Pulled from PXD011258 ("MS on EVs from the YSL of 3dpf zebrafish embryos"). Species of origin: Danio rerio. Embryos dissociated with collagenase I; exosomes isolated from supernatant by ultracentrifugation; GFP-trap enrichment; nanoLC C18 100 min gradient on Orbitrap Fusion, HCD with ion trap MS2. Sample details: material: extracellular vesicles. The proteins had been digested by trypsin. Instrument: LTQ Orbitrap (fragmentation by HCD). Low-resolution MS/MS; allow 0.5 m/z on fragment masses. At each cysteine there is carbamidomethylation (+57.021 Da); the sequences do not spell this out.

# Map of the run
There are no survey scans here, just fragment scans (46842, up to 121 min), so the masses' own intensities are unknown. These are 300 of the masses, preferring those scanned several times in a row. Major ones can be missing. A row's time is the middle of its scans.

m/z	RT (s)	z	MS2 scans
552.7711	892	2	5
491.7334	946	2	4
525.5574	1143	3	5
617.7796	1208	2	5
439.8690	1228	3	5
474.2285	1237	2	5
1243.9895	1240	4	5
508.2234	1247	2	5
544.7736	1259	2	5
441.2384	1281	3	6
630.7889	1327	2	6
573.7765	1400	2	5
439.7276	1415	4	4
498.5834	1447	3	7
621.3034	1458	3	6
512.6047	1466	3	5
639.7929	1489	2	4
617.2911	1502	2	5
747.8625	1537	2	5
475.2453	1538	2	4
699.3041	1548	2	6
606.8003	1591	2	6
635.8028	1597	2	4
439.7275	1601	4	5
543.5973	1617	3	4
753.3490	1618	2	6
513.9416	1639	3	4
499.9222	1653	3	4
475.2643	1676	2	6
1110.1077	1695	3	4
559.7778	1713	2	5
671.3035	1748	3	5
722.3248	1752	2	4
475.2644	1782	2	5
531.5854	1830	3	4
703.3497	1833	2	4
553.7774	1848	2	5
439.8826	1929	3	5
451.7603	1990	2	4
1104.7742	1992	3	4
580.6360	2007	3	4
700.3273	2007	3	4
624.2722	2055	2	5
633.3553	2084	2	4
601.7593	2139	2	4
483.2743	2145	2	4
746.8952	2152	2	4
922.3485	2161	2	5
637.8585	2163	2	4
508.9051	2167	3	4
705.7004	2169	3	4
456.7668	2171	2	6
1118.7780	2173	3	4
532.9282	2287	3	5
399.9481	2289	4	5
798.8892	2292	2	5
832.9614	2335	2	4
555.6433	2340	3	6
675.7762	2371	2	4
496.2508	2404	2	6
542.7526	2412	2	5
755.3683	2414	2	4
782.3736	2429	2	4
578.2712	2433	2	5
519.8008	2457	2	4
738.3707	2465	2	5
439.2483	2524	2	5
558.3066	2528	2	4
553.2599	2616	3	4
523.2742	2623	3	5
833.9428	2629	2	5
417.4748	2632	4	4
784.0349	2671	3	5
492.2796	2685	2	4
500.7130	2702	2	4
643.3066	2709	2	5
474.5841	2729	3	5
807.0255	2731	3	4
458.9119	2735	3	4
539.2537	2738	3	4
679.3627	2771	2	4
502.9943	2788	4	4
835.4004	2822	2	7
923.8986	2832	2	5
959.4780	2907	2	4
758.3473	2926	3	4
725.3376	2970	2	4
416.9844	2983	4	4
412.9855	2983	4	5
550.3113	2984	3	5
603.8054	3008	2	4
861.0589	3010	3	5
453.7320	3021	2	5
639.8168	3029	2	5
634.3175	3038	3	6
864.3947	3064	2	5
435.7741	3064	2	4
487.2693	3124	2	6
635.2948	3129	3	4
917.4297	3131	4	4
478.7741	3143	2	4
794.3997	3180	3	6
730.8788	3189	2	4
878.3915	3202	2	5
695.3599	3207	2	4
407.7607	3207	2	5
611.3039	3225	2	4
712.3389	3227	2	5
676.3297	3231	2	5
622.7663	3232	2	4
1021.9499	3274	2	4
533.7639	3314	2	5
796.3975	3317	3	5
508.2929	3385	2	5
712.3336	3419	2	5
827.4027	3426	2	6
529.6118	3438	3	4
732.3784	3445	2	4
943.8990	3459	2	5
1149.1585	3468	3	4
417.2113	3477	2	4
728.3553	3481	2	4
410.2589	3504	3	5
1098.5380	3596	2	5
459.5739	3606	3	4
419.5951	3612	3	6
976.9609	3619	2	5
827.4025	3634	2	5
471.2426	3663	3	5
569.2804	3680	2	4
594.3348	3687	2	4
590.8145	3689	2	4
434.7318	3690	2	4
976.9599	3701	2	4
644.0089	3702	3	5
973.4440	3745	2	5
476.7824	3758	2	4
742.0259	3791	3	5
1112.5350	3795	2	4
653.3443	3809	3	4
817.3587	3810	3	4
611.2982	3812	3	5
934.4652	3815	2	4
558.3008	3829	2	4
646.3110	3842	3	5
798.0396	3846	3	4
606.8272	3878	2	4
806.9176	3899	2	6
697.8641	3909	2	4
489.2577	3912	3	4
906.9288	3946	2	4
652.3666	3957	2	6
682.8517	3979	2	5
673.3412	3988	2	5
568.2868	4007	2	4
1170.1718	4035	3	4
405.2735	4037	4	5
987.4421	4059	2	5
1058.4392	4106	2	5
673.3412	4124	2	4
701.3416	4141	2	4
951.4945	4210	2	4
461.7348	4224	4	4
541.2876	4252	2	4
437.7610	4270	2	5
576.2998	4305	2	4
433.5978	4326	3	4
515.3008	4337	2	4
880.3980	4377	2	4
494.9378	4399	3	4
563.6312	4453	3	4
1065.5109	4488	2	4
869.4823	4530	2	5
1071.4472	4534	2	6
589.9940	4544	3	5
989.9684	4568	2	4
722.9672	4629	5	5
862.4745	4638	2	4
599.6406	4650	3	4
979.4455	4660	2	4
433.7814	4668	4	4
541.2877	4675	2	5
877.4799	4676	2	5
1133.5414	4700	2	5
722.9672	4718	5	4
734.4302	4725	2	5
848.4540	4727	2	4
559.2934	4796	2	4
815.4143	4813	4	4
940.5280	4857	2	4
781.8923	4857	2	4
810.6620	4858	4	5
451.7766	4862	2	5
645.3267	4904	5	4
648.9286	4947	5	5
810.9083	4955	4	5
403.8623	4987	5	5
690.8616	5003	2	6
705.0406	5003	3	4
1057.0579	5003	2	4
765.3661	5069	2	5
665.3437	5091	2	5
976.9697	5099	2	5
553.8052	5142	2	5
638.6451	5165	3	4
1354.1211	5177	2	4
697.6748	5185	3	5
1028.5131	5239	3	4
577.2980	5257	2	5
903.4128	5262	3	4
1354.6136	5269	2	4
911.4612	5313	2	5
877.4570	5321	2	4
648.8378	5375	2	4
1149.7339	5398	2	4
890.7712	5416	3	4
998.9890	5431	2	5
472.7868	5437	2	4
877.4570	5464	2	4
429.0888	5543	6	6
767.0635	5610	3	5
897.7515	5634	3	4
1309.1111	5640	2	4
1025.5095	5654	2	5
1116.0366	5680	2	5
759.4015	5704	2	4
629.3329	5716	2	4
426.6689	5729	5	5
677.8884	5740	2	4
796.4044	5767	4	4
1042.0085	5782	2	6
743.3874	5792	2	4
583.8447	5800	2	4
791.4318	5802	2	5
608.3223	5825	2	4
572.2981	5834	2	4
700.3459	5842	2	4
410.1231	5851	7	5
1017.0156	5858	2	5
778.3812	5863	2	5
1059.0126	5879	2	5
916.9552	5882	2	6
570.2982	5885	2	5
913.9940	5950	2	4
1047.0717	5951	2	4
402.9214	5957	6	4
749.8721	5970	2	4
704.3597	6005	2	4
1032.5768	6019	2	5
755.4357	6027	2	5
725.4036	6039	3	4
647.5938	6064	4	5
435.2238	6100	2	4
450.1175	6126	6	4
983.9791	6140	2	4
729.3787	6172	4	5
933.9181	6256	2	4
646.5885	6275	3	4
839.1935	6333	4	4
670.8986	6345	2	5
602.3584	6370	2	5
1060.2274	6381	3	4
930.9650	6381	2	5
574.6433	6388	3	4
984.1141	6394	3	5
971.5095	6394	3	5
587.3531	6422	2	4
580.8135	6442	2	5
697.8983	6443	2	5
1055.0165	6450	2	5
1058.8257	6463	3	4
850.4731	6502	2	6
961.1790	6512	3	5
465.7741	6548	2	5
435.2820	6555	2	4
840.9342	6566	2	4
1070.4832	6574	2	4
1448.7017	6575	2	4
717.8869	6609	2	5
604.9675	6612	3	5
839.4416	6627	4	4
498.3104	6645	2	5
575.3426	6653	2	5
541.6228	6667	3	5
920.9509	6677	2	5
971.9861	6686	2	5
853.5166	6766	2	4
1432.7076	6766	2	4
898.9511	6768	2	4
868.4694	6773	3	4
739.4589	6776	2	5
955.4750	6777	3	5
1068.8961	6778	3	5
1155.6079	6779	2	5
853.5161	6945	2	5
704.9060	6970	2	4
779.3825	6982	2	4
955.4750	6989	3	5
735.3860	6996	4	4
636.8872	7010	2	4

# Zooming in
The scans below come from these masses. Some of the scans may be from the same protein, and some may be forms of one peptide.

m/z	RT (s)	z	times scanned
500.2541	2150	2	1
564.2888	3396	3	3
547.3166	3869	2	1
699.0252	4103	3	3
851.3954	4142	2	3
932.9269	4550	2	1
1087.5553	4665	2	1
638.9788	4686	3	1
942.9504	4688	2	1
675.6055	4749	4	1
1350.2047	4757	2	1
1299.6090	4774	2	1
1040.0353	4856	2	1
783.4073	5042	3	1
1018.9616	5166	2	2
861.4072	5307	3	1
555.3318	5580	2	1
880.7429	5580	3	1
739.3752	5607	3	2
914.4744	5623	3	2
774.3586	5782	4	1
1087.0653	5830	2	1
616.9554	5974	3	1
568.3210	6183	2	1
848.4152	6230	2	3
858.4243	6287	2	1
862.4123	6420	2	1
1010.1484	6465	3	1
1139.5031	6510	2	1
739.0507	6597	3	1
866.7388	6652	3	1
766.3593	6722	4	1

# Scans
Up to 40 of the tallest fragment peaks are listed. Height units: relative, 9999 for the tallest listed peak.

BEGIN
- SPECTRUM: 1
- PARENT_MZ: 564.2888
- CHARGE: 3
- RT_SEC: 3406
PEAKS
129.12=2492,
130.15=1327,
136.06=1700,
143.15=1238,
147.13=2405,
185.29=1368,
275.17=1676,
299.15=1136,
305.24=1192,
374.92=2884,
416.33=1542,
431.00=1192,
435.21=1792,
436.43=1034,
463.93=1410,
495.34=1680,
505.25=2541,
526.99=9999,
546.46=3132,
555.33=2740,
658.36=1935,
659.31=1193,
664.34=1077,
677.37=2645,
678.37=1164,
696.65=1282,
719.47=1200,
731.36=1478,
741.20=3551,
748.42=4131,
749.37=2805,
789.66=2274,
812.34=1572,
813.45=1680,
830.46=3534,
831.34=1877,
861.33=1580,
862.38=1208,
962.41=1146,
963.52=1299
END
Best candidate: LPGM(ox)NEATLAEICKK (confident, 99%)
Source protein: Apolipoprotein Bb, tandem duplicate 1 isoform X1 (apobb.1, A0A8M2B7H0)
Fragment matches: 129.12 = y1-H2O, 147.13 = y1, 275.17 = y2, 374.92 = y6^2, 435.21 = y3, 526.99 = y14^3, 658.36 = b6, 677.37 = y5, 678.37 = y5 isotope, 731.36 = y6-NH3, 741.20 = y13^2, 748.42 = y6, 789.66 = y14^2, 812.34 = b8-H2O, 830.46 = b8, 831.34 = b8 isotope, 962.41 = y8

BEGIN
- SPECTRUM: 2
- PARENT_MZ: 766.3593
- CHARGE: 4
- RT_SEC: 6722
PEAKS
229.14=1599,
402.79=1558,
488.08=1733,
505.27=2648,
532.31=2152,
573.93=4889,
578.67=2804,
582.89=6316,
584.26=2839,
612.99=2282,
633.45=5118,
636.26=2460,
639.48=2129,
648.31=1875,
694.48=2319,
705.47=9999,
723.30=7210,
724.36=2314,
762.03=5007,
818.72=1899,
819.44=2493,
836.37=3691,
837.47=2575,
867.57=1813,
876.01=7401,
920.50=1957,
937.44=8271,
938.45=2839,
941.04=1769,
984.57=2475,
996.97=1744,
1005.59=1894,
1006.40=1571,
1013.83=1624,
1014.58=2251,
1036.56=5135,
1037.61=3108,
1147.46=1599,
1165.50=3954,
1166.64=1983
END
Best candidate: HIEGTHESTATMNLNNFEVTLSMATDAK (confident, 99%)
Source protein: Apolipoprotein Bb, tandem duplicate 1 isoform X1 (apobb.1, A0A8M2B7H0)
Fragment matches: 402.79 = b7^2, 505.27 = y5, 532.31 = b10^2, 582.89 = b11^2, 584.26 = b16^3, 633.45 = b17^3, 636.26 = y6, 648.31 = b12^2, 705.47 = b13^2, 723.30 = y7, 724.36 = y7 isotope, 836.37 = y8, 837.47 = y8 isotope, 876.01 = b16^2, 920.50 = y9-NH3, 937.44 = y9, 938.45 = y9 isotope, 1013.83 = b18^2, 1036.56 = y10, 1037.61 = y10 isotope, 1147.46 = y11-H2O or b11-NH3, 1165.50 = y11, 1166.64 = y11 isotope

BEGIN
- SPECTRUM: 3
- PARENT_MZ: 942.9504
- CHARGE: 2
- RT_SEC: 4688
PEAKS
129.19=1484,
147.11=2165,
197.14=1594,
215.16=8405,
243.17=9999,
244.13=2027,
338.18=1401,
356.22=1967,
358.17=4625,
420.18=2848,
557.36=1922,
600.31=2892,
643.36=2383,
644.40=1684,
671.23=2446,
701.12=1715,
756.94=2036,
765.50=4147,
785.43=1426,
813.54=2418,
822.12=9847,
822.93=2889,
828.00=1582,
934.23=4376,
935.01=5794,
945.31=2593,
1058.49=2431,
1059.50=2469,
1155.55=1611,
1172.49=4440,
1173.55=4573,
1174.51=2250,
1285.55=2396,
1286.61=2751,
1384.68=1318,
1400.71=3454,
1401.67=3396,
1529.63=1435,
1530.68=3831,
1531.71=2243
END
Best candidate: EIIEDLNNCLNHCIK (confident, 99%)
Source protein: Apolipoprotein Bb, tandem duplicate 1 isoform X1 (apobb.1, A0A8M2B7H0)
Fragment matches: 147.11 = y1, 215.16 = a2, 243.17 = b2, 338.18 = b3-H2O, 356.22 = b3, 420.18 = y3, 557.36 = y4, 600.31 = b5, 643.36 = y10^2, 671.23 = y5, 701.12 = y11^2, 765.50 = y12^2, 822.12 = y13^2, 934.23 = precursor-H2O^2, 1058.49 = y8, 1155.55 = y9-NH3, 1172.49 = y9, 1285.55 = y10, 1400.71 = y11, 1401.67 = y11 isotope, 1529.63 = y12

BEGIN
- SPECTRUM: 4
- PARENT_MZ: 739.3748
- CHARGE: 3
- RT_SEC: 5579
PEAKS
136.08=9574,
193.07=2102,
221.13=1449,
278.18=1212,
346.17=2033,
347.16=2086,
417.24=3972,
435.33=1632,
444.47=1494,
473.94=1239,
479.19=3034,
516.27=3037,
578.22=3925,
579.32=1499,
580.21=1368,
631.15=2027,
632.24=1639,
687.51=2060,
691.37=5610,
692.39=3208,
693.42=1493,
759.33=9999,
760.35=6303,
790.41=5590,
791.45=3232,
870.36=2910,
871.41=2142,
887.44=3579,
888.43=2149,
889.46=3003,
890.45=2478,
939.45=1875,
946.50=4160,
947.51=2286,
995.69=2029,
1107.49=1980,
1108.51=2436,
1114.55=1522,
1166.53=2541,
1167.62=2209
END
Best candidate: (ac)-LDHAVLVVGYGYQGADVAGNR (possible, 50%)
Source protein: Uncharacterized protein LOC564835 precursor (si:dkey-269i1.4, A0A8M1NEU9), if the peptide is right
Fragment matches: 136.08 = Imm-Y, 346.17 = y3, 417.24 = y4, 444.47 = y9^2, 473.94 = b9^2, 479.19 = b4, 516.27 = y5, 578.22 = b5, 579.32 = b5 isotope, 631.15 = y6, 691.37 = b6, 692.39 = b6 isotope, 759.33 = y8, 760.35 = y8 isotope, 790.41 = b7, 791.45 = b7 isotope, 870.36 = y9-NH3, 887.44 = y9, 888.43 = y9 isotope, 889.46 = b8, 946.50 = b9, 947.51 = b9 isotope, 1107.49 = y11, 1166.53 = b11, 1167.62 = b11 isotope

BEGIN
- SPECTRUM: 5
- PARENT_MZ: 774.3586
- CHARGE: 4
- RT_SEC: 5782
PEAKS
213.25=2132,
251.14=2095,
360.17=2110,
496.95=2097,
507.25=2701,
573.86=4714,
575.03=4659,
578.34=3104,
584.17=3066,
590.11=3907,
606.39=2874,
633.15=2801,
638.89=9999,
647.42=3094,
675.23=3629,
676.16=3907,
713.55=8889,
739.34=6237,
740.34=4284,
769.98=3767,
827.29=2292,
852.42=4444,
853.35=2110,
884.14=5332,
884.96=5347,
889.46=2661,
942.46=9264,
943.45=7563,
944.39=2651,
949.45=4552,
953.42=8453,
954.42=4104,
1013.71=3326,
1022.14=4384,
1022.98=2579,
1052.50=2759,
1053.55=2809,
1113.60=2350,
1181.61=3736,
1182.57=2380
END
Best candidate: HIEGTHESTATM(ox)NLNNFEVTLSM(ox)ATDAK (probable, 90%)
Source protein: Apolipoprotein Bb, tandem duplicate 1 isoform X1 (apobb.1, A0A8M2B7H0)
Fragment matches: 251.14 = b2, 496.95 = b9^2, 638.89 = b17^3, 675.23 = b6, 713.55 = b13^2, 739.34 = y7, 827.29 = b15^2, 852.42 = y8, 853.35 = y8 isotope, 884.14 = b16^2, 953.42 = y9, 954.42 = y9 isotope, 1022.14 = b18^2, 1052.50 = y10, 1181.61 = y11, 1182.57 = y11 isotope

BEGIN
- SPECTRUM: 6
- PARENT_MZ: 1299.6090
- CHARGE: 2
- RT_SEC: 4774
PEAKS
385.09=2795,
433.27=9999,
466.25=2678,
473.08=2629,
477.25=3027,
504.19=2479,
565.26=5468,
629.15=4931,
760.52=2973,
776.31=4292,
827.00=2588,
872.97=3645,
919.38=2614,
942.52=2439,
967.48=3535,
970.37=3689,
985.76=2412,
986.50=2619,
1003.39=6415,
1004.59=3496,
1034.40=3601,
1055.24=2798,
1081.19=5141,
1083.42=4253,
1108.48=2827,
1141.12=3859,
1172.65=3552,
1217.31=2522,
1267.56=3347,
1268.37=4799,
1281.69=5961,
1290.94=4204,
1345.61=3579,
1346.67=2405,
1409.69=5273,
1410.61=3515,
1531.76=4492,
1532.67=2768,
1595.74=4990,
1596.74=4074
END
Best candidate: VAFDVDENLSVETANEHVYATM(ox)K (probable, 90%)
Source protein: Apolipoprotein Bb, tandem duplicate 1 isoform X1 (apobb.1, A0A8M2B7H0)
Fragment matches: 433.27 = b4, 466.25 = y4, 504.19 = a5, 629.15 = y5, 776.31 = b7, 986.50 = b9-NH3, 1003.39 = b9, 1004.59 = b9 isotope, 1034.40 = y18^2, 1083.42 = y19^2, 1108.48 = y9, 1141.12 = y20^2, 1290.94 = precursor-H2O^2, 1409.69 = y12, 1410.61 = y12 isotope, 1595.74 = y14, 1596.74 = y14 isotope

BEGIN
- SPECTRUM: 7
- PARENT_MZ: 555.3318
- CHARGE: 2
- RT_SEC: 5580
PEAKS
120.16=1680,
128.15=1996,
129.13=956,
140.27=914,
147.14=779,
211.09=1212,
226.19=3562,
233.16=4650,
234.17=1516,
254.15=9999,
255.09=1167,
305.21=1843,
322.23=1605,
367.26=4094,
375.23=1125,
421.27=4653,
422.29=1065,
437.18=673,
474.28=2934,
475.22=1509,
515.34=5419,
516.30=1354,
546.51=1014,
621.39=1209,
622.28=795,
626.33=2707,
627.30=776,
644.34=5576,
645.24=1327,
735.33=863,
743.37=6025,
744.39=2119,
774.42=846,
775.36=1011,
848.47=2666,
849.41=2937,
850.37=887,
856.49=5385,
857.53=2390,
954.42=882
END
Best candidate: (+26)-LNLVEPLSAK (probable, 85%)
Source protein: Apolipoprotein Bb, tandem duplicate 1 isoform X1 (apobb.1, A0A8M2B7H0)
Fragment matches: 147.14 = y1, 226.19 = a2, 254.15 = b2, 305.21 = y3, 367.26 = b3, 515.34 = y5, 516.30 = y5 isotope, 546.51 = precursor-H2O^2, 626.33 = y6-H2O, 644.34 = y6, 645.24 = y6 isotope, 743.37 = y7, 744.39 = y7 isotope, 856.49 = y8, 857.53 = y8 isotope

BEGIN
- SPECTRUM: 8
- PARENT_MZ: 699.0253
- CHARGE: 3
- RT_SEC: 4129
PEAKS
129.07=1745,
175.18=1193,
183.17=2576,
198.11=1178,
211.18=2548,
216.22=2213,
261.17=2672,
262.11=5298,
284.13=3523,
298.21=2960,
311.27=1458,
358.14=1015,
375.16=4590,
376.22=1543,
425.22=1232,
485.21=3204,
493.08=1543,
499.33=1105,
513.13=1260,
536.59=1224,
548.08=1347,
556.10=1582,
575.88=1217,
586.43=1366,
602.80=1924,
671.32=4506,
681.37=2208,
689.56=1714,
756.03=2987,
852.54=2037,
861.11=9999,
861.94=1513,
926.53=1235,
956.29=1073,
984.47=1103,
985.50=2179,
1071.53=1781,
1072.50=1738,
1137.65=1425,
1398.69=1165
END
Best candidate: M(ox)NLPILTANANHQLTADNK (probable, 90%)
Source protein: Apolipoprotein Bb, tandem duplicate 1 isoform X1 (apobb.1, A0A8M2B7H0)
Fragment matches: 129.07 = y1-H2O, 261.17 = y2, 262.11 = b2, 358.14 = b3-NH3 or y3-H2O, 375.16 = b3, 493.08 = b9^2, 548.08 = y5 or y10-NH3^2, 556.10 = y10^2, 681.37 = b6-NH3, 756.03 = y14^2, 861.11 = y16^2, 926.53 = y8, 984.47 = b9

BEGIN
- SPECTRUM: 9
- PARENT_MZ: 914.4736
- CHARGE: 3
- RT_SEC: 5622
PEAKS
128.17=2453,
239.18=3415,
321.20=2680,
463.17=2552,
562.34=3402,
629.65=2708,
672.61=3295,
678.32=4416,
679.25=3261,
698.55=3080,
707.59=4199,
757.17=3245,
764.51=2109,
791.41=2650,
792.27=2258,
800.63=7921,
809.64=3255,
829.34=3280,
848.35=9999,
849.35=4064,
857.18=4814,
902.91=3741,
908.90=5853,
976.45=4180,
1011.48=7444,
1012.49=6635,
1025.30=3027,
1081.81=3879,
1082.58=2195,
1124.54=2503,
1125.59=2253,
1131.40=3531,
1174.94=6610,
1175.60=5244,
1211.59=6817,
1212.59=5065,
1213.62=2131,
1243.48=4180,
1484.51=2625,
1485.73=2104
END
Best candidate: not identified

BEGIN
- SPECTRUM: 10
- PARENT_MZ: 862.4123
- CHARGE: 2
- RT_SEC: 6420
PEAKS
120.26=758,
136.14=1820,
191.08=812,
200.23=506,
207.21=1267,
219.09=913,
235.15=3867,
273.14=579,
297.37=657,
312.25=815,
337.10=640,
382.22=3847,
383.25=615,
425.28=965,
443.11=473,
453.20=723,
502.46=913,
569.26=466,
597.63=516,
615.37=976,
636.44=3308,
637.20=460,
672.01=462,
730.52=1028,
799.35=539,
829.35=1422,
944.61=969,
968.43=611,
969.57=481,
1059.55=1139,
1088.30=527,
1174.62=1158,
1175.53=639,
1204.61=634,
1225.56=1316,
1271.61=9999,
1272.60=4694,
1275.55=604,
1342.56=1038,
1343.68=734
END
Best candidate: YAFAPDDDVDILS(fo)VR (probable, 85%)
Source protein: Apolipoprotein Bb, tandem duplicate 1 isoform X1 (apobb.1, A0A8M2B7H0)
Fragment matches: 120.26 = Imm-F, 207.21 = a2, 235.15 = b2, 382.22 = b3, 383.25 = b3 isotope, 425.28 = a4, 453.20 = b4, 502.46 = y4, 615.37 = y5, 636.44 = y11^2, 672.01 = y12^2, 730.52 = y6, 829.35 = y7, 944.61 = y8, 1059.55 = y9, 1174.62 = y10, 1175.53 = y10 isotope, 1204.61 = b11-H2O, 1271.61 = y11, 1272.60 = y11 isotope, 1342.56 = y12, 1343.68 = y12 isotope

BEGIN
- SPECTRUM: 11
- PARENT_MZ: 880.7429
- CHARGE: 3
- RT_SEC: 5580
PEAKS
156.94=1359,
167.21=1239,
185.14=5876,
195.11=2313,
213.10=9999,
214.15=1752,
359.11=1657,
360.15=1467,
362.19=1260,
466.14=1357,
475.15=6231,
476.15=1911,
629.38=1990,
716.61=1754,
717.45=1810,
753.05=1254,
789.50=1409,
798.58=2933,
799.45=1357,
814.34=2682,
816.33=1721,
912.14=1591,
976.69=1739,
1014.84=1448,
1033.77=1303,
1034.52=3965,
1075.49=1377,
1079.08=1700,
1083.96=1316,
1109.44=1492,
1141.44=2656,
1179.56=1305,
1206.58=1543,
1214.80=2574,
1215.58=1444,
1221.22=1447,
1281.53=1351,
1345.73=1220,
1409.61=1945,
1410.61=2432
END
Against scan 6, this peptide measures about 42.00 Da heavier. Shared peaks include scan 6's y4, y5, y12 and y20^2. Shifted by that mass: scan 6's b4 to 475.15.
Best candidate: (ac)-VAFDVDENLSVETANEHVYATM(ox)K (probable, 85%)
Source protein: Apolipoprotein Bb, tandem duplicate 1 isoform X1 (apobb.1, A0A8M2B7H0)
Fragment matches: 185.14 = a2, 195.11 = b2-H2O, 213.10 = b2, 466.14 = y4, 475.15 = b4, 476.15 = b4 isotope, 629.38 = y5, 789.50 = y14-H2O^2, 798.58 = y14^2, 912.14 = y16^2, 976.69 = y17^2, 1033.77 = y18^2, 1079.08 = b19-H2O^2, 1083.96 = y19^2, 1141.44 = y20^2, 1179.56 = y10, 1214.80 = y21^2, 1409.61 = y12

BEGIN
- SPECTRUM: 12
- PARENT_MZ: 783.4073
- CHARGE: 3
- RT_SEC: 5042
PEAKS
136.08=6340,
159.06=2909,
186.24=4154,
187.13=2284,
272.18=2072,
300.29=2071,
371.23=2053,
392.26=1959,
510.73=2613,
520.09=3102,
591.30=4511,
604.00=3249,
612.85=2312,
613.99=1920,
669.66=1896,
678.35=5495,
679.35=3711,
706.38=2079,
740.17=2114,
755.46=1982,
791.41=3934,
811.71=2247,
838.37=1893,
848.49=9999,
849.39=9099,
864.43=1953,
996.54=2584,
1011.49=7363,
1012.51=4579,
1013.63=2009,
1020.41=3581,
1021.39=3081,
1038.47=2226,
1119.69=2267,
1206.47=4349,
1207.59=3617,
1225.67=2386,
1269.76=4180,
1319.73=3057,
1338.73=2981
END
Best candidate: SVLAIDHQSSVSLYGLSAQASSK (confident, 99%)
Source protein: Apolipoprotein Bb, tandem duplicate 1 isoform X1 (apobb.1, A0A8M2B7H0)
Fragment matches: 136.08 = Imm-Y, 159.06 = a2, 186.24 = b4^2, 272.18 = a3, 300.29 = b3 or b6^2, 371.23 = b4, 392.26 = y4, 510.73 = b10-H2O^2, 520.09 = b10^2 or y5, 591.30 = y6, 604.00 = b12-H2O^2, 612.85 = b12^2, 669.66 = b13^2, 678.35 = y7, 791.41 = y8, 848.49 = y9, 864.43 = b8, 1011.49 = y10, 1012.51 = y10 isotope, 1020.41 = b10-H2O, 1038.47 = b10, 1319.73 = b13-H2O

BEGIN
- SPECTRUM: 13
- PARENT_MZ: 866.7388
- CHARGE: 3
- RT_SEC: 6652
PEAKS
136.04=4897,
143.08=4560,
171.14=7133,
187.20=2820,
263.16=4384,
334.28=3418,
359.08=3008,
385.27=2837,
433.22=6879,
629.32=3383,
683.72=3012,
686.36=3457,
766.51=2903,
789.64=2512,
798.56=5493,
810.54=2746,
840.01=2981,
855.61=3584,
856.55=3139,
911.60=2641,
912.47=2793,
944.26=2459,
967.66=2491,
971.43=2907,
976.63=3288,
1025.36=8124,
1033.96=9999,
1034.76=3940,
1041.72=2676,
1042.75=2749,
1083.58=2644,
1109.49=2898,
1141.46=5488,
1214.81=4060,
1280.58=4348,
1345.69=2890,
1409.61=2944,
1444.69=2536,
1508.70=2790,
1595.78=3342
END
The same neutral mass as scan 6, in a different charge state, but 31 min later. Shared peaks include scan 6's b4, y5, y12, y14, y18^2, y19^2 and y20^2.
Best candidate: VAFDVDENLSVETANEHVYATM(ox)K (confident, 99%)
Source protein: Apolipoprotein Bb, tandem duplicate 1 isoform X1 (apobb.1, A0A8M2B7H0)
Fragment matches: 136.04 = Imm-Y, 143.08 = a2, 171.14 = b2, 433.22 = b4, 629.32 = y5, 789.64 = y14-H2O^2, 798.56 = y14^2, 967.66 = y17-H2O^2, 976.63 = y17^2, 1033.96 = y18^2, 1083.58 = y19^2, 1141.46 = y20^2, 1214.81 = y21^2, 1280.58 = y11, 1409.61 = y12, 1508.70 = y13, 1595.78 = y14

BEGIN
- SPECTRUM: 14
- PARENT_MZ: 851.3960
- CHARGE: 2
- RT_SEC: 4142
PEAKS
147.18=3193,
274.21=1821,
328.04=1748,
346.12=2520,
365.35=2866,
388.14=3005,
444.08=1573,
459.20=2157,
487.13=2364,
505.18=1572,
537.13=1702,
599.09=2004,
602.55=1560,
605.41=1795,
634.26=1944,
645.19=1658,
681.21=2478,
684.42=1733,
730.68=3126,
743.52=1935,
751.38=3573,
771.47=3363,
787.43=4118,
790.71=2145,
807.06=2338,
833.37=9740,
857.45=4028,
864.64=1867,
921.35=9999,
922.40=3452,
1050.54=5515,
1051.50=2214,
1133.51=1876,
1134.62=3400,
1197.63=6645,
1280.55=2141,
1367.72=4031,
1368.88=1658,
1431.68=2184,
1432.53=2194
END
Best candidate: AAQSM(ox)FEGLM(ox)NTLEK (confident, 99%)
Source protein: Apolipoprotein Bb, tandem duplicate 1 isoform X1 (apobb.1, A0A8M2B7H0)
Fragment matches: 147.18 = y1, 487.13 = b5-H2O, 505.18 = b5, 634.26 = b6-H2O, 751.38 = y6, 807.06 = y14-H2O^2, 864.64 = y7, 921.35 = y8, 922.40 = y8 isotope, 1050.54 = y9, 1051.50 = y9 isotope, 1197.63 = y10, 1431.68 = y12, 1432.53 = y12 isotope

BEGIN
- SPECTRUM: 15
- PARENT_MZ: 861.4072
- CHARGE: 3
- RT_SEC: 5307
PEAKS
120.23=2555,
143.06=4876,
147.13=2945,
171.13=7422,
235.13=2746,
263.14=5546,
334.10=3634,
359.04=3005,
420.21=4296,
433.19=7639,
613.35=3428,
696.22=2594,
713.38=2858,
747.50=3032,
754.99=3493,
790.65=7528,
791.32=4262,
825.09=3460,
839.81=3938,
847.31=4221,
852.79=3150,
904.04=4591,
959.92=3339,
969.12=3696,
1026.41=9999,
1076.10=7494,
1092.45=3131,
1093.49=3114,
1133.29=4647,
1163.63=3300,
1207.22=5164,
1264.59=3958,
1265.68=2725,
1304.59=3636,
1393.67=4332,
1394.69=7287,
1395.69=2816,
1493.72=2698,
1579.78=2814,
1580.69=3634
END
Against scan 13, this peptide measures about 15.99 Da lighter. The peaks in common include that scan's b2 and b4. Moved by the same mass, divided by the ion's charge: scan 13's y5 to 613.35, y11 to 1264.59, y12 to 1393.67, y14 to 1579.78, y14^2 to 790.65.
Best candidate: VAFDVDENLSVETANEHVYATMK (confident, 99%)
Source protein: Apolipoprotein Bb, tandem duplicate 1 isoform X1 (apobb.1, A0A8M2B7H0)
Fragment matches: 120.23 = Imm-F, 143.06 = a2, 147.13 = y1, 171.13 = b2, 433.19 = b4, 613.35 = y5, 790.65 = y14^2, 847.31 = y15^2, 904.04 = y16^2, 1026.41 = y18^2, 1092.45 = y9, 1133.29 = y20^2, 1163.63 = y10, 1264.59 = y11, 1265.68 = y11 isotope, 1393.67 = y12, 1579.78 = y14

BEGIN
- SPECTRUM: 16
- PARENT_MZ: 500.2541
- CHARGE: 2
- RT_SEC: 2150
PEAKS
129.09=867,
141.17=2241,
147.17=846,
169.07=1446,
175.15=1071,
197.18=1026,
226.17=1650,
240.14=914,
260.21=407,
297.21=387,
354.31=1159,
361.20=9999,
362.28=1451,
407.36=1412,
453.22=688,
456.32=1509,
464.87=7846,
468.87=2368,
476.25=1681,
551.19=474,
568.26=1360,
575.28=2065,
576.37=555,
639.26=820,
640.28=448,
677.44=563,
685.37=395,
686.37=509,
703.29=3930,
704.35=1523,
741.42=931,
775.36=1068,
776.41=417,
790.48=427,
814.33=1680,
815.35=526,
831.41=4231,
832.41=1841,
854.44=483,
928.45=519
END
Best candidate: APQQVDWR (confident, 99%)
Source protein: Uncharacterized protein LOC564835 precursor (si:dkey-269i1.4, A0A8M1NEU9)
Fragment matches: 141.17 = a2, 169.07 = b2, 175.15 = y1, 297.21 = b3, 361.20 = y2, 362.28 = y2 isotope, 464.87 = y7^2, 476.25 = y3, 575.28 = y4, 576.37 = y4 isotope, 639.26 = b6, 640.28 = b6 isotope, 685.37 = y5-H2O, 686.37 = y5-NH3, 703.29 = y5, 704.35 = y5 isotope, 814.33 = y6-NH3, 815.35 = y6-NH3 isotope, 831.41 = y6, 832.41 = y6 isotope, 928.45 = y7

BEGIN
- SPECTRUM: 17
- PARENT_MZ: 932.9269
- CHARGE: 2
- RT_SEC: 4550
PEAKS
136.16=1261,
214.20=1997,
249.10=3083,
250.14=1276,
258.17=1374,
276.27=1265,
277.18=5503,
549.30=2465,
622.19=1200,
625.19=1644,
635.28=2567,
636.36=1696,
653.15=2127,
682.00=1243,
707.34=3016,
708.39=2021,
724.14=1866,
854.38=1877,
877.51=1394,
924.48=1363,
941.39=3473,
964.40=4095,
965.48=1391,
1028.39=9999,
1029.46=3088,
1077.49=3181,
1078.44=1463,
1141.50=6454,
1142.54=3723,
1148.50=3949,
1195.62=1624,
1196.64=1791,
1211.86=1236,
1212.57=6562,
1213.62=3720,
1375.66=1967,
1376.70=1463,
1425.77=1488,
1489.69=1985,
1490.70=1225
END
Best candidate: EFVNYALSSM(ox)SACIEK (confident, 99%)
Source protein: Apolipoprotein Bb, tandem duplicate 1 isoform X1 (apobb.1, A0A8M2B7H0)
Fragment matches: 136.16 = Imm-Y, 249.10 = a2, 258.17 = y2-H2O, 276.27 = y2, 277.18 = b2, 549.30 = y4, 635.28 = b5-H2O, 653.15 = b5, 707.34 = y6, 724.14 = b6, 854.38 = y7, 924.48 = b8, 941.39 = y8, 1028.39 = y9, 1029.46 = y9 isotope, 1141.50 = y10, 1142.54 = y10 isotope, 1195.62 = y11-NH3, 1212.57 = y11, 1213.62 = y11 isotope, 1375.66 = y12, 1376.70 = y12 isotope, 1489.69 = y13, 1490.70 = y13 isotope

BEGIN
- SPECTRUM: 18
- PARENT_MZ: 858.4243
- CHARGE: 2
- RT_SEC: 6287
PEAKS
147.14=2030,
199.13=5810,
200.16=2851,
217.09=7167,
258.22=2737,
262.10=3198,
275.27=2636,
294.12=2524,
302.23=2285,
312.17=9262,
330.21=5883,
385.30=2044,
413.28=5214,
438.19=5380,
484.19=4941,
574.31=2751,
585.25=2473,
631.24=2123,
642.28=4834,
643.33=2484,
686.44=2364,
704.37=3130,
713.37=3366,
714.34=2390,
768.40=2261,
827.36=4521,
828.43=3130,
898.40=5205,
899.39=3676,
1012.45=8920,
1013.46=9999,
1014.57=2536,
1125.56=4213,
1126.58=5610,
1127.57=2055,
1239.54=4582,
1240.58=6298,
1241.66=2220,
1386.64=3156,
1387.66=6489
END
Best candidate: (ac)-SSIFNLNANAGFYQK (likely, 70%)
Source protein: Apolipoprotein Bb, tandem duplicate 1 isoform X1 (apobb.1, A0A8M2B7H0), if the peptide is right
Fragment matches: 147.14 = y1, 199.13 = b2-H2O, 217.09 = b2, 275.27 = y2, 302.23 = a3, 312.17 = b3-H2O, 330.21 = b3, 438.19 = y3, 574.31 = b5-NH3, 585.25 = y4, 642.28 = y5, 643.33 = y5 isotope, 686.44 = b6-H2O, 704.37 = b6, 713.37 = y6, 827.36 = y7, 898.40 = y8, 899.39 = y8 isotope, 1012.45 = y9, 1125.56 = y10, 1239.54 = y11, 1386.64 = y12

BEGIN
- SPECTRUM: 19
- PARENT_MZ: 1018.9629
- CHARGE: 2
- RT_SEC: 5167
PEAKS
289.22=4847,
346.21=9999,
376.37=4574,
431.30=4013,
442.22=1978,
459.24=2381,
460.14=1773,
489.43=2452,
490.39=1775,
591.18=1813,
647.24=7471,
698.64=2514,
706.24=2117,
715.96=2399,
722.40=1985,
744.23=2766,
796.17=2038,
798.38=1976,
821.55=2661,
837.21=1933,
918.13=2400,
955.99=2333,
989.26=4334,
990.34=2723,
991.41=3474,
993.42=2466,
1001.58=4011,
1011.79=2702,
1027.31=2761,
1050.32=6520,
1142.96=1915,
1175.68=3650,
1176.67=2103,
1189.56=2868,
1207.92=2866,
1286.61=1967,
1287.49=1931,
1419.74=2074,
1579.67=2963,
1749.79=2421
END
Best candidate: CQGICDQWDNLGTLTQK (confident, 99%)
Source protein: a variant or close relative of Alpha-actinin-4 isoform X2 (actn4, A0A8M9QL95)
Fragment matches: 289.22 = b2, 346.21 = b3, 376.37 = y3, 431.30 = a4, 442.22 = b4-NH3, 459.24 = b4, 489.43 = y4, 706.24 = a6, 1175.68 = y10, 1176.67 = y10 isotope

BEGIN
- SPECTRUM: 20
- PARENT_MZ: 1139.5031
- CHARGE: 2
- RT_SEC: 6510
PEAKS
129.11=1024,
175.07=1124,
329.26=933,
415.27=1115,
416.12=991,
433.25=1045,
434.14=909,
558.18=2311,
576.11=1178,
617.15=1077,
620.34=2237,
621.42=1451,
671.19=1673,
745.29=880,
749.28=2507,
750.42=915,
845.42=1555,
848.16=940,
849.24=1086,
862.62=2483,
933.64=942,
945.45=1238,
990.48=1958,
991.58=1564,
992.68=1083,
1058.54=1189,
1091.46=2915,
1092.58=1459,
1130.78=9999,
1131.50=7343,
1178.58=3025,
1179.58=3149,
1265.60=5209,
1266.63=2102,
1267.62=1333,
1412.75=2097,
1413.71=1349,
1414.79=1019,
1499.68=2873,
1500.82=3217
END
Best candidate: QCGSCWSFSSTGALEGQLFR (confident, 99%)
Source protein: Uncharacterized protein LOC564835 precursor (si:dkey-269i1.4, A0A8M1NEU9)
Fragment matches: 175.07 = y1, 433.25 = b4, 576.11 = b5-NH3, 620.34 = y5, 749.28 = y6, 750.42 = y6 isotope, 845.42 = y7-NH3, 848.16 = b7-H2O, 849.24 = b7-NH3, 862.62 = y7, 933.64 = y8, 990.48 = y9, 991.58 = y9 isotope, 1091.46 = y10, 1092.58 = y10 isotope, 1130.78 = precursor-H2O^2, 1178.58 = y11, 1265.60 = y12, 1266.63 = y12 isotope, 1412.75 = y13, 1413.71 = y13 isotope, 1499.68 = y14, 1500.82 = y14 isotope

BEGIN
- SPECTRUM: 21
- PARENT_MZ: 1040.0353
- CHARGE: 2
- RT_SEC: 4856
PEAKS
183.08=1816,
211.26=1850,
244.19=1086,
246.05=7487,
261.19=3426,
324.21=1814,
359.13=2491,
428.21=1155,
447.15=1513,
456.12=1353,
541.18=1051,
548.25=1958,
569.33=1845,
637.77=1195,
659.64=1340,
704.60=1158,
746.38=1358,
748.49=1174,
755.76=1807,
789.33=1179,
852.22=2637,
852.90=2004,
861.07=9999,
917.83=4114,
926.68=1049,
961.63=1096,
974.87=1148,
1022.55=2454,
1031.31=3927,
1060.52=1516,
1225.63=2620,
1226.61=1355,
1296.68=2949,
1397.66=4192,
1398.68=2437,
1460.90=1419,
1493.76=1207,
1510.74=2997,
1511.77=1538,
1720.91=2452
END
Compared with scan 8, this peptide measures about 16.00 Da lighter. Recurring here: scan 8's y2, y14^2 and y16^2. Shifted by that mass: scan 8's b2 to 246.05, b3 to 359.13.
Best candidate: MNLPILTANANHQLTADNK (confident, 99%)
Source protein: Apolipoprotein Bb, tandem duplicate 1 isoform X1 (apobb.1, A0A8M2B7H0)
Fragment matches: 244.19 = y2-NH3, 246.05 = b2, 261.19 = y2, 359.13 = b3, 428.21 = a4, 447.15 = y4, 456.12 = b4, 548.25 = y5, 569.33 = b5, 755.76 = y14^2, 789.33 = y7, 861.07 = y16^2, 917.83 = y17^2, 1022.55 = b10-NH3, 1031.31 = precursor-H2O^2, 1225.63 = y11, 1226.61 = y11 isotope, 1296.68 = y12, 1397.66 = y13, 1398.68 = y13 isotope, 1493.76 = y14-NH3, 1510.74 = y14, 1511.77 = y14 isotope, 1720.91 = y16

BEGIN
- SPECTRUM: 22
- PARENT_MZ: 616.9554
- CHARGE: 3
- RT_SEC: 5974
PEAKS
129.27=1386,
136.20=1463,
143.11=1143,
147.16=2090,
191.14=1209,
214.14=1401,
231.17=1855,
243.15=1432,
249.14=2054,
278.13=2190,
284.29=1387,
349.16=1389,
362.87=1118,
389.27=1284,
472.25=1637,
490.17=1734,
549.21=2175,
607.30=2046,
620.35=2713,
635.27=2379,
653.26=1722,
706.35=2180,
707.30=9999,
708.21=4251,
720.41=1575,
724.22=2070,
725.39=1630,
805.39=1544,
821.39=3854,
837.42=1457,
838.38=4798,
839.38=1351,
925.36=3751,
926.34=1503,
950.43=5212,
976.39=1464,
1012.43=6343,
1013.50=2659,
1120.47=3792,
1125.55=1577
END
Against scan 17, this peptide measures about 15.99 Da lighter. Shared peaks include that scan's b5, b6, y4 and y6. Shifted by that mass: that scan's y7 to 838.38, y8 to 925.36, y9 to 1012.43, y10 to 1125.55.
Best candidate: EFVNYALSSMSACIEK (confident, 99%)
Source protein: Apolipoprotein Bb, tandem duplicate 1 isoform X1 (apobb.1, A0A8M2B7H0)
Fragment matches: 147.16 = y1, 249.14 = a2, 362.87 = b6^2, 389.27 = y3, 472.25 = b4-H2O, 490.17 = b4, 549.21 = y4, 620.35 = y5, 635.27 = b5-H2O, 653.26 = b5, 706.35 = b6-H2O, 707.30 = y6, 708.21 = y6 isotope, 724.22 = b6, 837.42 = b7, 838.38 = y7, 839.38 = y7 isotope, 925.36 = y8, 926.34 = y8 isotope, 1012.43 = y9, 1013.50 = y9 isotope, 1125.55 = y10

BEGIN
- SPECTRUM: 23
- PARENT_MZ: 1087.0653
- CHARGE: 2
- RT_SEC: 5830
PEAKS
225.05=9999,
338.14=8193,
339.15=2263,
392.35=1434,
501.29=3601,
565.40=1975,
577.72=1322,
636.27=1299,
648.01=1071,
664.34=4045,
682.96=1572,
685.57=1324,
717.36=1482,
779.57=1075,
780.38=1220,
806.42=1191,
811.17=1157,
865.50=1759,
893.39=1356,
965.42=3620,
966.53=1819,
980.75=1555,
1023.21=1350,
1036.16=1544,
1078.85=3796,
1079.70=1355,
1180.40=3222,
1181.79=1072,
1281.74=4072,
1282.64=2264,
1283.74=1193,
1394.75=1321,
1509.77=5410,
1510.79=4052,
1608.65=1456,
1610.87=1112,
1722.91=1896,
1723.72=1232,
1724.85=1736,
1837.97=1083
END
Best candidate: SHILNVDITSQTFTDVNLR (confident, 99%)
Source protein: Apolipoprotein Bb, tandem duplicate 1 isoform X1 (apobb.1, A0A8M2B7H0)
Fragment matches: 225.05 = b2, 338.14 = b3, 501.29 = y4, 565.40 = b5, 636.27 = a6, 664.34 = b6, 717.36 = y6, 779.57 = b14^2 or b7, 965.42 = y8, 966.53 = y8 isotope, 1078.85 = precursor-NH3^2, 1180.40 = y10, 1281.74 = y11, 1282.64 = y11 isotope, 1394.75 = y12, 1509.77 = y13, 1510.79 = y13 isotope, 1608.65 = y14, 1722.91 = y15, 1723.72 = y15 isotope

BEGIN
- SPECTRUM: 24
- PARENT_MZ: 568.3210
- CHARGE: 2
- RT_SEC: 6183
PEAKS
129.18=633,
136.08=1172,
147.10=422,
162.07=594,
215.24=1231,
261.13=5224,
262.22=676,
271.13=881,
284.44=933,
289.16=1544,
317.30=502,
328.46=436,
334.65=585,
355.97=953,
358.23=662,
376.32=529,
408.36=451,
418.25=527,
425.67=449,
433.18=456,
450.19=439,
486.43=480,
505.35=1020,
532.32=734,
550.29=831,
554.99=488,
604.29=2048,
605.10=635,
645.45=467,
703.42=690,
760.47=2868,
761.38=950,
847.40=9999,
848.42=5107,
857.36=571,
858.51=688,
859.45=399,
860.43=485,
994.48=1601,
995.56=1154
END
Best candidate: (ac)-VFSGVVSTGLK (probable, 85%)
Source protein: Elongation factor 2b (eef2b, Q6P3J5)
Fragment matches: 129.18 = y1-H2O, 147.10 = y1, 261.13 = a2, 271.13 = b2-H2O, 289.16 = b2, 317.30 = y3, 358.23 = b3-H2O, 376.32 = b3, 418.25 = y4, 433.18 = b4, 505.35 = y5, 532.32 = b5, 604.29 = y6, 605.10 = y6 isotope, 703.42 = y7, 760.47 = y8, 761.38 = y8 isotope, 847.40 = y9, 848.42 = y9 isotope, 858.51 = b9-H2O, 859.45 = b9-H2O isotope, 994.48 = y10, 995.56 = y10 isotope

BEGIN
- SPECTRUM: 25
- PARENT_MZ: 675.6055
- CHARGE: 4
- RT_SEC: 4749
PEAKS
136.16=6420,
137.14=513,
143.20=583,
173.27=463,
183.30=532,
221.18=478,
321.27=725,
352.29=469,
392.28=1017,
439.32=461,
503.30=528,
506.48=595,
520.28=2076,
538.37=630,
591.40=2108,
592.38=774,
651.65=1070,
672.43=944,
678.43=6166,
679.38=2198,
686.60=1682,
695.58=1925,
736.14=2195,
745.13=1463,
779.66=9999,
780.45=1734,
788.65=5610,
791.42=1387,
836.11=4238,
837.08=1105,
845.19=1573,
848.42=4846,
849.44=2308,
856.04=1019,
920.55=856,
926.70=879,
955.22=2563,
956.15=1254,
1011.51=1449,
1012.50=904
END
Relative to scan 12, this peptide measures about 351.19 Da heavier. The peaks in common include scan 12's y4, y6, y7, y8, y9 and y10. Shifted by that mass, divided by the ion's charge: that scan's b12^2 to 788.65 (b15^2 here), b13^2 to 845.19 (b16^2 here).
Best candidate: ITHSVLAIDHQSSVSLYGLSAQASSK (confident, 99%)
Source protein: Apolipoprotein Bb, tandem duplicate 1 isoform X1 (apobb.1, A0A8M2B7H0)
Fragment matches: 136.16 = Imm-Y, 321.27 = y3, 352.29 = b3, 392.28 = y4, 439.32 = b4, 503.30 = y5-NH3, 506.48 = y10^2, 520.28 = y5, 538.37 = b5, 591.40 = y6, 592.38 = y6 isotope, 678.43 = y7, 679.38 = y7 isotope, 686.60 = b13-H2O^2, 695.58 = b13^2, 736.14 = b14-H2O^2, 745.13 = b14^2, 779.66 = b15-H2O^2, 788.65 = b15^2, 791.42 = y8, 836.11 = b16-H2O^2, 845.19 = b16^2, 848.42 = y9, 849.44 = y9 isotope, 926.70 = b17^2, 955.22 = b18^2, 1011.51 = y10, 1012.50 = y10 isotope

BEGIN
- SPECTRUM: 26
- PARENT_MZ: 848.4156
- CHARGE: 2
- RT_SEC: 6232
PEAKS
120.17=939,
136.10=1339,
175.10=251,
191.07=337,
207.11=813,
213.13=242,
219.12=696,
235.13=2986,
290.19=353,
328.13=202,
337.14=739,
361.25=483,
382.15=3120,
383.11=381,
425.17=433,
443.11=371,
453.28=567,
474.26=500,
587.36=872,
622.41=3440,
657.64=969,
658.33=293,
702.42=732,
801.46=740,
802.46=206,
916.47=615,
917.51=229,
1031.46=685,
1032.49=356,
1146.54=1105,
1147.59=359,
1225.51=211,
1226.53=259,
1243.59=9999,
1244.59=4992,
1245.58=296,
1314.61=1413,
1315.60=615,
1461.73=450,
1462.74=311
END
Against scan 10, the neutral mass is about 27.99 Da lighter. The peaks in common include scan 10's b2, b3 and b4. Moved by the same mass: scan 10's y4 to 474.26, y5 to 587.36, y6 to 702.42, y7 to 801.46, y8 to 916.47.
Best candidate: YAFAPDDDVDILSVR (confident, 99%)
Source protein: Apolipoprotein Bb, tandem duplicate 1 isoform X1 (apobb.1, A0A8M2B7H0)
Fragment matches: 120.17 = Imm-F, 175.10 = y1, 207.11 = a2, 235.13 = b2, 361.25 = y3, 382.15 = b3, 383.11 = b3 isotope, 425.17 = a4, 453.28 = b4, 474.26 = y4, 587.36 = y5, 622.41 = y11^2, 657.64 = y12^2, 702.42 = y6, 801.46 = y7, 802.46 = y7 isotope, 916.47 = y8, 917.51 = y8 isotope, 1031.46 = y9, 1032.49 = y9 isotope, 1146.54 = y10, 1147.59 = y10 isotope, 1225.51 = y11-H2O, 1226.53 = y11-NH3, 1243.59 = y11, 1244.59 = y11 isotope, 1314.61 = y12, 1315.60 = y12 isotope, 1461.73 = y13, 1462.74 = y13 isotope

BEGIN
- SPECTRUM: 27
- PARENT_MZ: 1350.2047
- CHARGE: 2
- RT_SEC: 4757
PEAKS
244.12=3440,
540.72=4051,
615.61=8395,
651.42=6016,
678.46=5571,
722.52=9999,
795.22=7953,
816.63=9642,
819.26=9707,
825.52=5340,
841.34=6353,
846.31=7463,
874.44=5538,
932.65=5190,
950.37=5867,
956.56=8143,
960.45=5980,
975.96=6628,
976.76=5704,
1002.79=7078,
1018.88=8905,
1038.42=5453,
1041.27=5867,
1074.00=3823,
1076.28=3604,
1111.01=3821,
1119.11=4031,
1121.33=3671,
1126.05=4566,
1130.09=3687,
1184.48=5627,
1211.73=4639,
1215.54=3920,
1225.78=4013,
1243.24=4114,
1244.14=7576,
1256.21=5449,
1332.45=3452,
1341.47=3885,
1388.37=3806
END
Best candidate: ITHSVLAIDHQSSVSLYGLSAQASSK (probable, 90%)
Source protein: Apolipoprotein Bb, tandem duplicate 1 isoform X1 (apobb.1, A0A8M2B7H0)
Fragment matches: 651.42 = b6, 678.46 = y7, 722.52 = b7, 1211.73 = y12, 1243.24 = y24^2, 1341.47 = precursor-H2O^2

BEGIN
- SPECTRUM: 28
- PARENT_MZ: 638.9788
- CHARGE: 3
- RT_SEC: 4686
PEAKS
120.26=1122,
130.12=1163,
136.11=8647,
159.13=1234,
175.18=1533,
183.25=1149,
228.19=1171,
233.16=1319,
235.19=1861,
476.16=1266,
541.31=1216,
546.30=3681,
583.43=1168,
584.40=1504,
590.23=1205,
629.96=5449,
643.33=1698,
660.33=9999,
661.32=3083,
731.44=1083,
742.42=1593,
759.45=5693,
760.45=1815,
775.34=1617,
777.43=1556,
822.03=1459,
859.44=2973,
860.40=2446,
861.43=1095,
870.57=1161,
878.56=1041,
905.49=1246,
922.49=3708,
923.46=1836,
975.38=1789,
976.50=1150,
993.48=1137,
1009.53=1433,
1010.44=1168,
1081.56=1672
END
Best candidate: GTLNYDESLYVNGNSLR (probable, 90%)
Source protein: Apolipoprotein Bb, tandem duplicate 1 isoform X1 (apobb.1, A0A8M2B7H0)
Fragment matches: 136.11 = Imm-Y, 159.13 = b2, 175.18 = y1, 546.30 = y5, 643.33 = y6-NH3, 660.33 = y6, 661.32 = y6 isotope, 742.42 = y7-NH3, 759.45 = y7, 760.45 = y7 isotope, 775.34 = b7-H2O, 905.49 = y8-NH3, 922.49 = y8, 923.46 = y8 isotope, 993.48 = b9

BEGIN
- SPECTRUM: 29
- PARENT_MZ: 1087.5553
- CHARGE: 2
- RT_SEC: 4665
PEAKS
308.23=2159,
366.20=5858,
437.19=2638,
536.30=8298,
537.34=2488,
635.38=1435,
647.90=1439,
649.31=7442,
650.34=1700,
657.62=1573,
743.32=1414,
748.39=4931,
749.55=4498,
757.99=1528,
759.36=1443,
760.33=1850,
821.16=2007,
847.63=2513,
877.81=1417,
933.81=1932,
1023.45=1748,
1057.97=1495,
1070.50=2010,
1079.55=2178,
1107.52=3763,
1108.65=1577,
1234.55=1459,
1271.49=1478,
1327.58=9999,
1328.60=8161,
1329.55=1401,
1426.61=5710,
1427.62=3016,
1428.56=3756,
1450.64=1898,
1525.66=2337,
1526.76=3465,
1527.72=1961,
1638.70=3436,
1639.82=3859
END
Best candidate: LDHAVLVVGYGYQGADVAGNR (probable, 90%)
Source protein: Uncharacterized protein LOC564835 precursor (si:dkey-269i1.4, A0A8M1NEU9)
Fragment matches: 366.20 = b3, 437.19 = b4, 536.30 = b5, 537.34 = b5 isotope, 649.31 = b6, 650.34 = b6 isotope, 748.39 = b7, 759.36 = y8, 847.63 = b8, 1107.52 = y11, 1108.65 = y11 isotope, 1327.58 = y13, 1328.60 = y13 isotope, 1426.61 = y14, 1427.62 = y14 isotope, 1525.66 = y15, 1526.76 = b15-NH3, 1527.72 = b15-NH3 isotope, 1638.70 = y16, 1639.82 = y16 isotope

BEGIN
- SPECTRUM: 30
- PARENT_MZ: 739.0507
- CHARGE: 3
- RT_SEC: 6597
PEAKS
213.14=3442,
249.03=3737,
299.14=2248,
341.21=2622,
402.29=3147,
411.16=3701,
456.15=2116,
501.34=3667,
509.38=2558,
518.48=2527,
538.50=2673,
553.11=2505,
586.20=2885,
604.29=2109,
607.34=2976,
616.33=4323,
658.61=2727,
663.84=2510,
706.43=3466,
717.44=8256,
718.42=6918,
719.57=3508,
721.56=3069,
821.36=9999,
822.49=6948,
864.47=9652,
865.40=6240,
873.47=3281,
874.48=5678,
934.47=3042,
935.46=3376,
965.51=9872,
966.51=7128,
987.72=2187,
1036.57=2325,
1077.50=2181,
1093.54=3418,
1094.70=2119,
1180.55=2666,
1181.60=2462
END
Compared with scan 23, this peptide measures about 42.01 Da heavier. Shared peaks include that scan's y4, y6, y8 and y10. Moved by the same mass: scan 23's b5 to 607.34, b6 to 706.43.
Best candidate: (ac)-SHILNVDITSQTFTDVNLR (probable, 85%)
Source protein: Apolipoprotein Bb, tandem duplicate 1 isoform X1 (apobb.1, A0A8M2B7H0)
Fragment matches: 402.29 = y3, 411.16 = b7^2, 501.34 = y4, 509.38 = b9-H2O^2, 518.48 = b9^2, 538.50 = y9-H2O^2, 553.11 = b10-H2O^2 or b10-NH3^2, 607.34 = b5, 616.33 = y5, 706.43 = b6, 717.44 = y6, 821.36 = b7, 864.47 = y7, 865.40 = y7 isotope, 934.47 = b8, 965.51 = y8, 966.51 = y8 isotope, 1093.54 = y9, 1094.70 = y9 isotope, 1180.55 = y10, 1181.60 = y10 isotope

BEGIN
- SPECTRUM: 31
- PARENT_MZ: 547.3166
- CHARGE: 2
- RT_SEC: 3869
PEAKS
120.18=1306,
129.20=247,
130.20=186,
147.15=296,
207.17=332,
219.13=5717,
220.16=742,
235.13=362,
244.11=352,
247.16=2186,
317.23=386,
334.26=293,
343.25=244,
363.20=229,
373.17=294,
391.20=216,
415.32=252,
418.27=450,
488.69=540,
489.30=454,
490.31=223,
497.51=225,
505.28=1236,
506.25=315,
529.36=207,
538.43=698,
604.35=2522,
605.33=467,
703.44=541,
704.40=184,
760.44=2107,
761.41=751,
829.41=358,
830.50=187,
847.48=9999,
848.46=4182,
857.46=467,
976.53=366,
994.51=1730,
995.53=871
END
Against scan 24, this peptide measures about 42.01 Da lighter. Shared peaks include scan 24's y3, y4, y5, y6, y7, y8, y9 and y10. Moved by the same mass: that scan's b2 to 247.16, b3 to 334.26, b4 to 391.20.
Best candidate: VFSGVVSTGLK (confident, 99%)
Source protein: Elongation factor 2b (eef2b, Q6P3J5)
Fragment matches: 120.18 = Imm-F, 147.15 = y1, 219.13 = a2, 247.16 = b2, 317.23 = y3, 334.26 = b3, 343.25 = y7-H2O^2, 363.20 = a4, 373.17 = b4-H2O, 391.20 = b4, 418.27 = y4, 505.28 = y5, 506.25 = y5 isotope, 538.43 = precursor-H2O^2, 604.35 = y6, 605.33 = y6 isotope, 703.44 = y7, 704.40 = y7 isotope, 760.44 = y8, 761.41 = y8 isotope, 829.41 = y9-H2O, 847.48 = y9, 848.46 = y9 isotope, 976.53 = y10-H2O, 994.51 = y10, 995.53 = y10 isotope

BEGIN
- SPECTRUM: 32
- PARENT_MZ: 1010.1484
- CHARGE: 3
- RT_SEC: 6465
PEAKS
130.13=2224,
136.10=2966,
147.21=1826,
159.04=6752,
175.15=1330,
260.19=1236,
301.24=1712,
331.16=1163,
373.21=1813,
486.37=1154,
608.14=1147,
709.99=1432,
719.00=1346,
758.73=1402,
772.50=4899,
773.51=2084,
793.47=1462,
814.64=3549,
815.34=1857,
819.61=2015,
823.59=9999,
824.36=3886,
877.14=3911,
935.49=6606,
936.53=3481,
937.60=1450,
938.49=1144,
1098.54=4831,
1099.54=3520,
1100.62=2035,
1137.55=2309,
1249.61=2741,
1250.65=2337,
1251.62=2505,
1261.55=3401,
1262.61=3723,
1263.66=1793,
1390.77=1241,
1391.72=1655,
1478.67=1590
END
Best candidate: TTYN(deam)DKLNADLWNSEYYYGNDIILK isolated at M+1 (possible, 45%) or TTYNDKLN(deam)ADLWNSEYYYGNDIILK isolated at M+1 (possible, 40%)
Source protein: Apolipoprotein Bb, tandem duplicate 1 isoform X1 (apobb.1, A0A8M2B7H0)
Fragment matches (first sequence): 130.13 = y1-NH3, 136.10 = Imm-Y, 147.21 = y1, 159.04 = Imm-W, 175.15 = a2, 260.19 = y2, 301.24 = y5^2, 373.21 = y3, 486.37 = y4, 709.99 = b12-H2O^2, 719.00 = b12^2, 772.50 = y7, 773.51 = y7 isotope, 819.61 = b14^2, 935.49 = y8, 936.53 = y8 isotope, 1098.54 = y9, 1099.54 = y9 isotope, 1137.55 = b10, 1261.55 = y10, 1262.61 = b21-H2O^2, 1390.77 = y11

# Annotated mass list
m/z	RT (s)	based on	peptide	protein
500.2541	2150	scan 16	APQQVDWR	si:dkey-269i1.4
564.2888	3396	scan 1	LPGM(ox)NEATLAEICKK	apobb.1
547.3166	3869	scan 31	VFSGVVSTGLK	eef2b
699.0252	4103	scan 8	M(ox)NLPILTANANHQLTADNK	apobb.1
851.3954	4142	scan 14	AAQSM(ox)FEGLM(ox)NTLEK	apobb.1
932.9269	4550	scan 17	EFVNYALSSM(ox)SACIEK	apobb.1
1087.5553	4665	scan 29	LDHAVLVVGYGYQGADVAGNR	si:dkey-269i1.4
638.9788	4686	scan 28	GTLNYDESLYVNGNSLR	apobb.1
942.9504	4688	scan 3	EIIEDLNNCLNHCIK	apobb.1
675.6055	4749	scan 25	ITHSVLAIDHQSSVSLYGLSAQASSK	apobb.1
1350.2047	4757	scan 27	ITHSVLAIDHQSSVSLYGLSAQASSK	apobb.1
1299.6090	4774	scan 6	VAFDVDENLSVETANEHVYATM(ox)K	apobb.1
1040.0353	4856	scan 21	MNLPILTANANHQLTADNK	apobb.1
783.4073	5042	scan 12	SVLAIDHQSSVSLYGLSAQASSK	apobb.1
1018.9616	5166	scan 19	CQGICDQWDNLGTLTQK	a variant or close relative of actn4
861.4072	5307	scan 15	VAFDVDENLSVETANEHVYATMK	apobb.1
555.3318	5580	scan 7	(+26)-LNLVEPLSAK	apobb.1
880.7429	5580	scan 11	(ac)-VAFDVDENLSVETANEHVYATM(ox)K	apobb.1
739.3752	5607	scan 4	(ac)-LDHAVLVVGYGYQGADVAGNR (only a guess)	si:dkey-269i1.4, if the peptide is right
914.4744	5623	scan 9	unassigned	-
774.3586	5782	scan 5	HIEGTHESTATM(ox)NLNNFEVTLSM(ox)ATDAK	apobb.1
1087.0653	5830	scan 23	SHILNVDITSQTFTDVNLR	apobb.1
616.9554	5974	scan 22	EFVNYALSSMSACIEK	apobb.1
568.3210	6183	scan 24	(ac)-VFSGVVSTGLK	eef2b
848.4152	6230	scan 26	YAFAPDDDVDILSVR	apobb.1
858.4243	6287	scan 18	(ac)-SSIFNLNANAGFYQK (uncertain)	apobb.1, if the peptide is right
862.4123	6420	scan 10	YAFAPDDDVDILS(fo)VR	apobb.1
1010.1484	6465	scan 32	TTYN(deam)DKLNADLWNSEYYYGNDIILK isolated at M+1 (uncertain)	apobb.1
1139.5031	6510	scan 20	QCGSCWSFSSTGALEGQLFR	si:dkey-269i1.4
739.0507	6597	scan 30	(ac)-SHILNVDITSQTFTDVNLR	apobb.1
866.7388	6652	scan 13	VAFDVDENLSVETANEHVYATM(ox)K	apobb.1
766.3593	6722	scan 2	HIEGTHESTATMNLNNFEVTLSMATDAK	apobb.1

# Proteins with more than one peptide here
- Scans 1, 2, 3, 5, 6, 7, 8, 10, 11, 12, 13, 14, 15, 17, 21, 22, 23, 25, 26, 27, 28, 30 and 32: 14 peptides of Apolipoprotein Bb, tandem duplicate 1 isoform X1 (apobb.1, A0A8M2B7H0). These scans cover residues 2252-2266, 2309-2324, 2643-2668, 2700-2724, 2868-2877, 3062-3108, 3171-3187, 3205-3227, 3378-3396, 3436-3450, 3468-3482 and 3561-3575 of its 3739 residues. Scan 18 may belong here too.
- Scans 16, 20 and 29: 3 peptides of Uncharacterized protein LOC564835 precursor (si:dkey-269i1.4, A0A8M1NEU9). These scans cover residues 115-122, 135-154 and 277-297 of its 336 residues. Scan 4 may belong here too.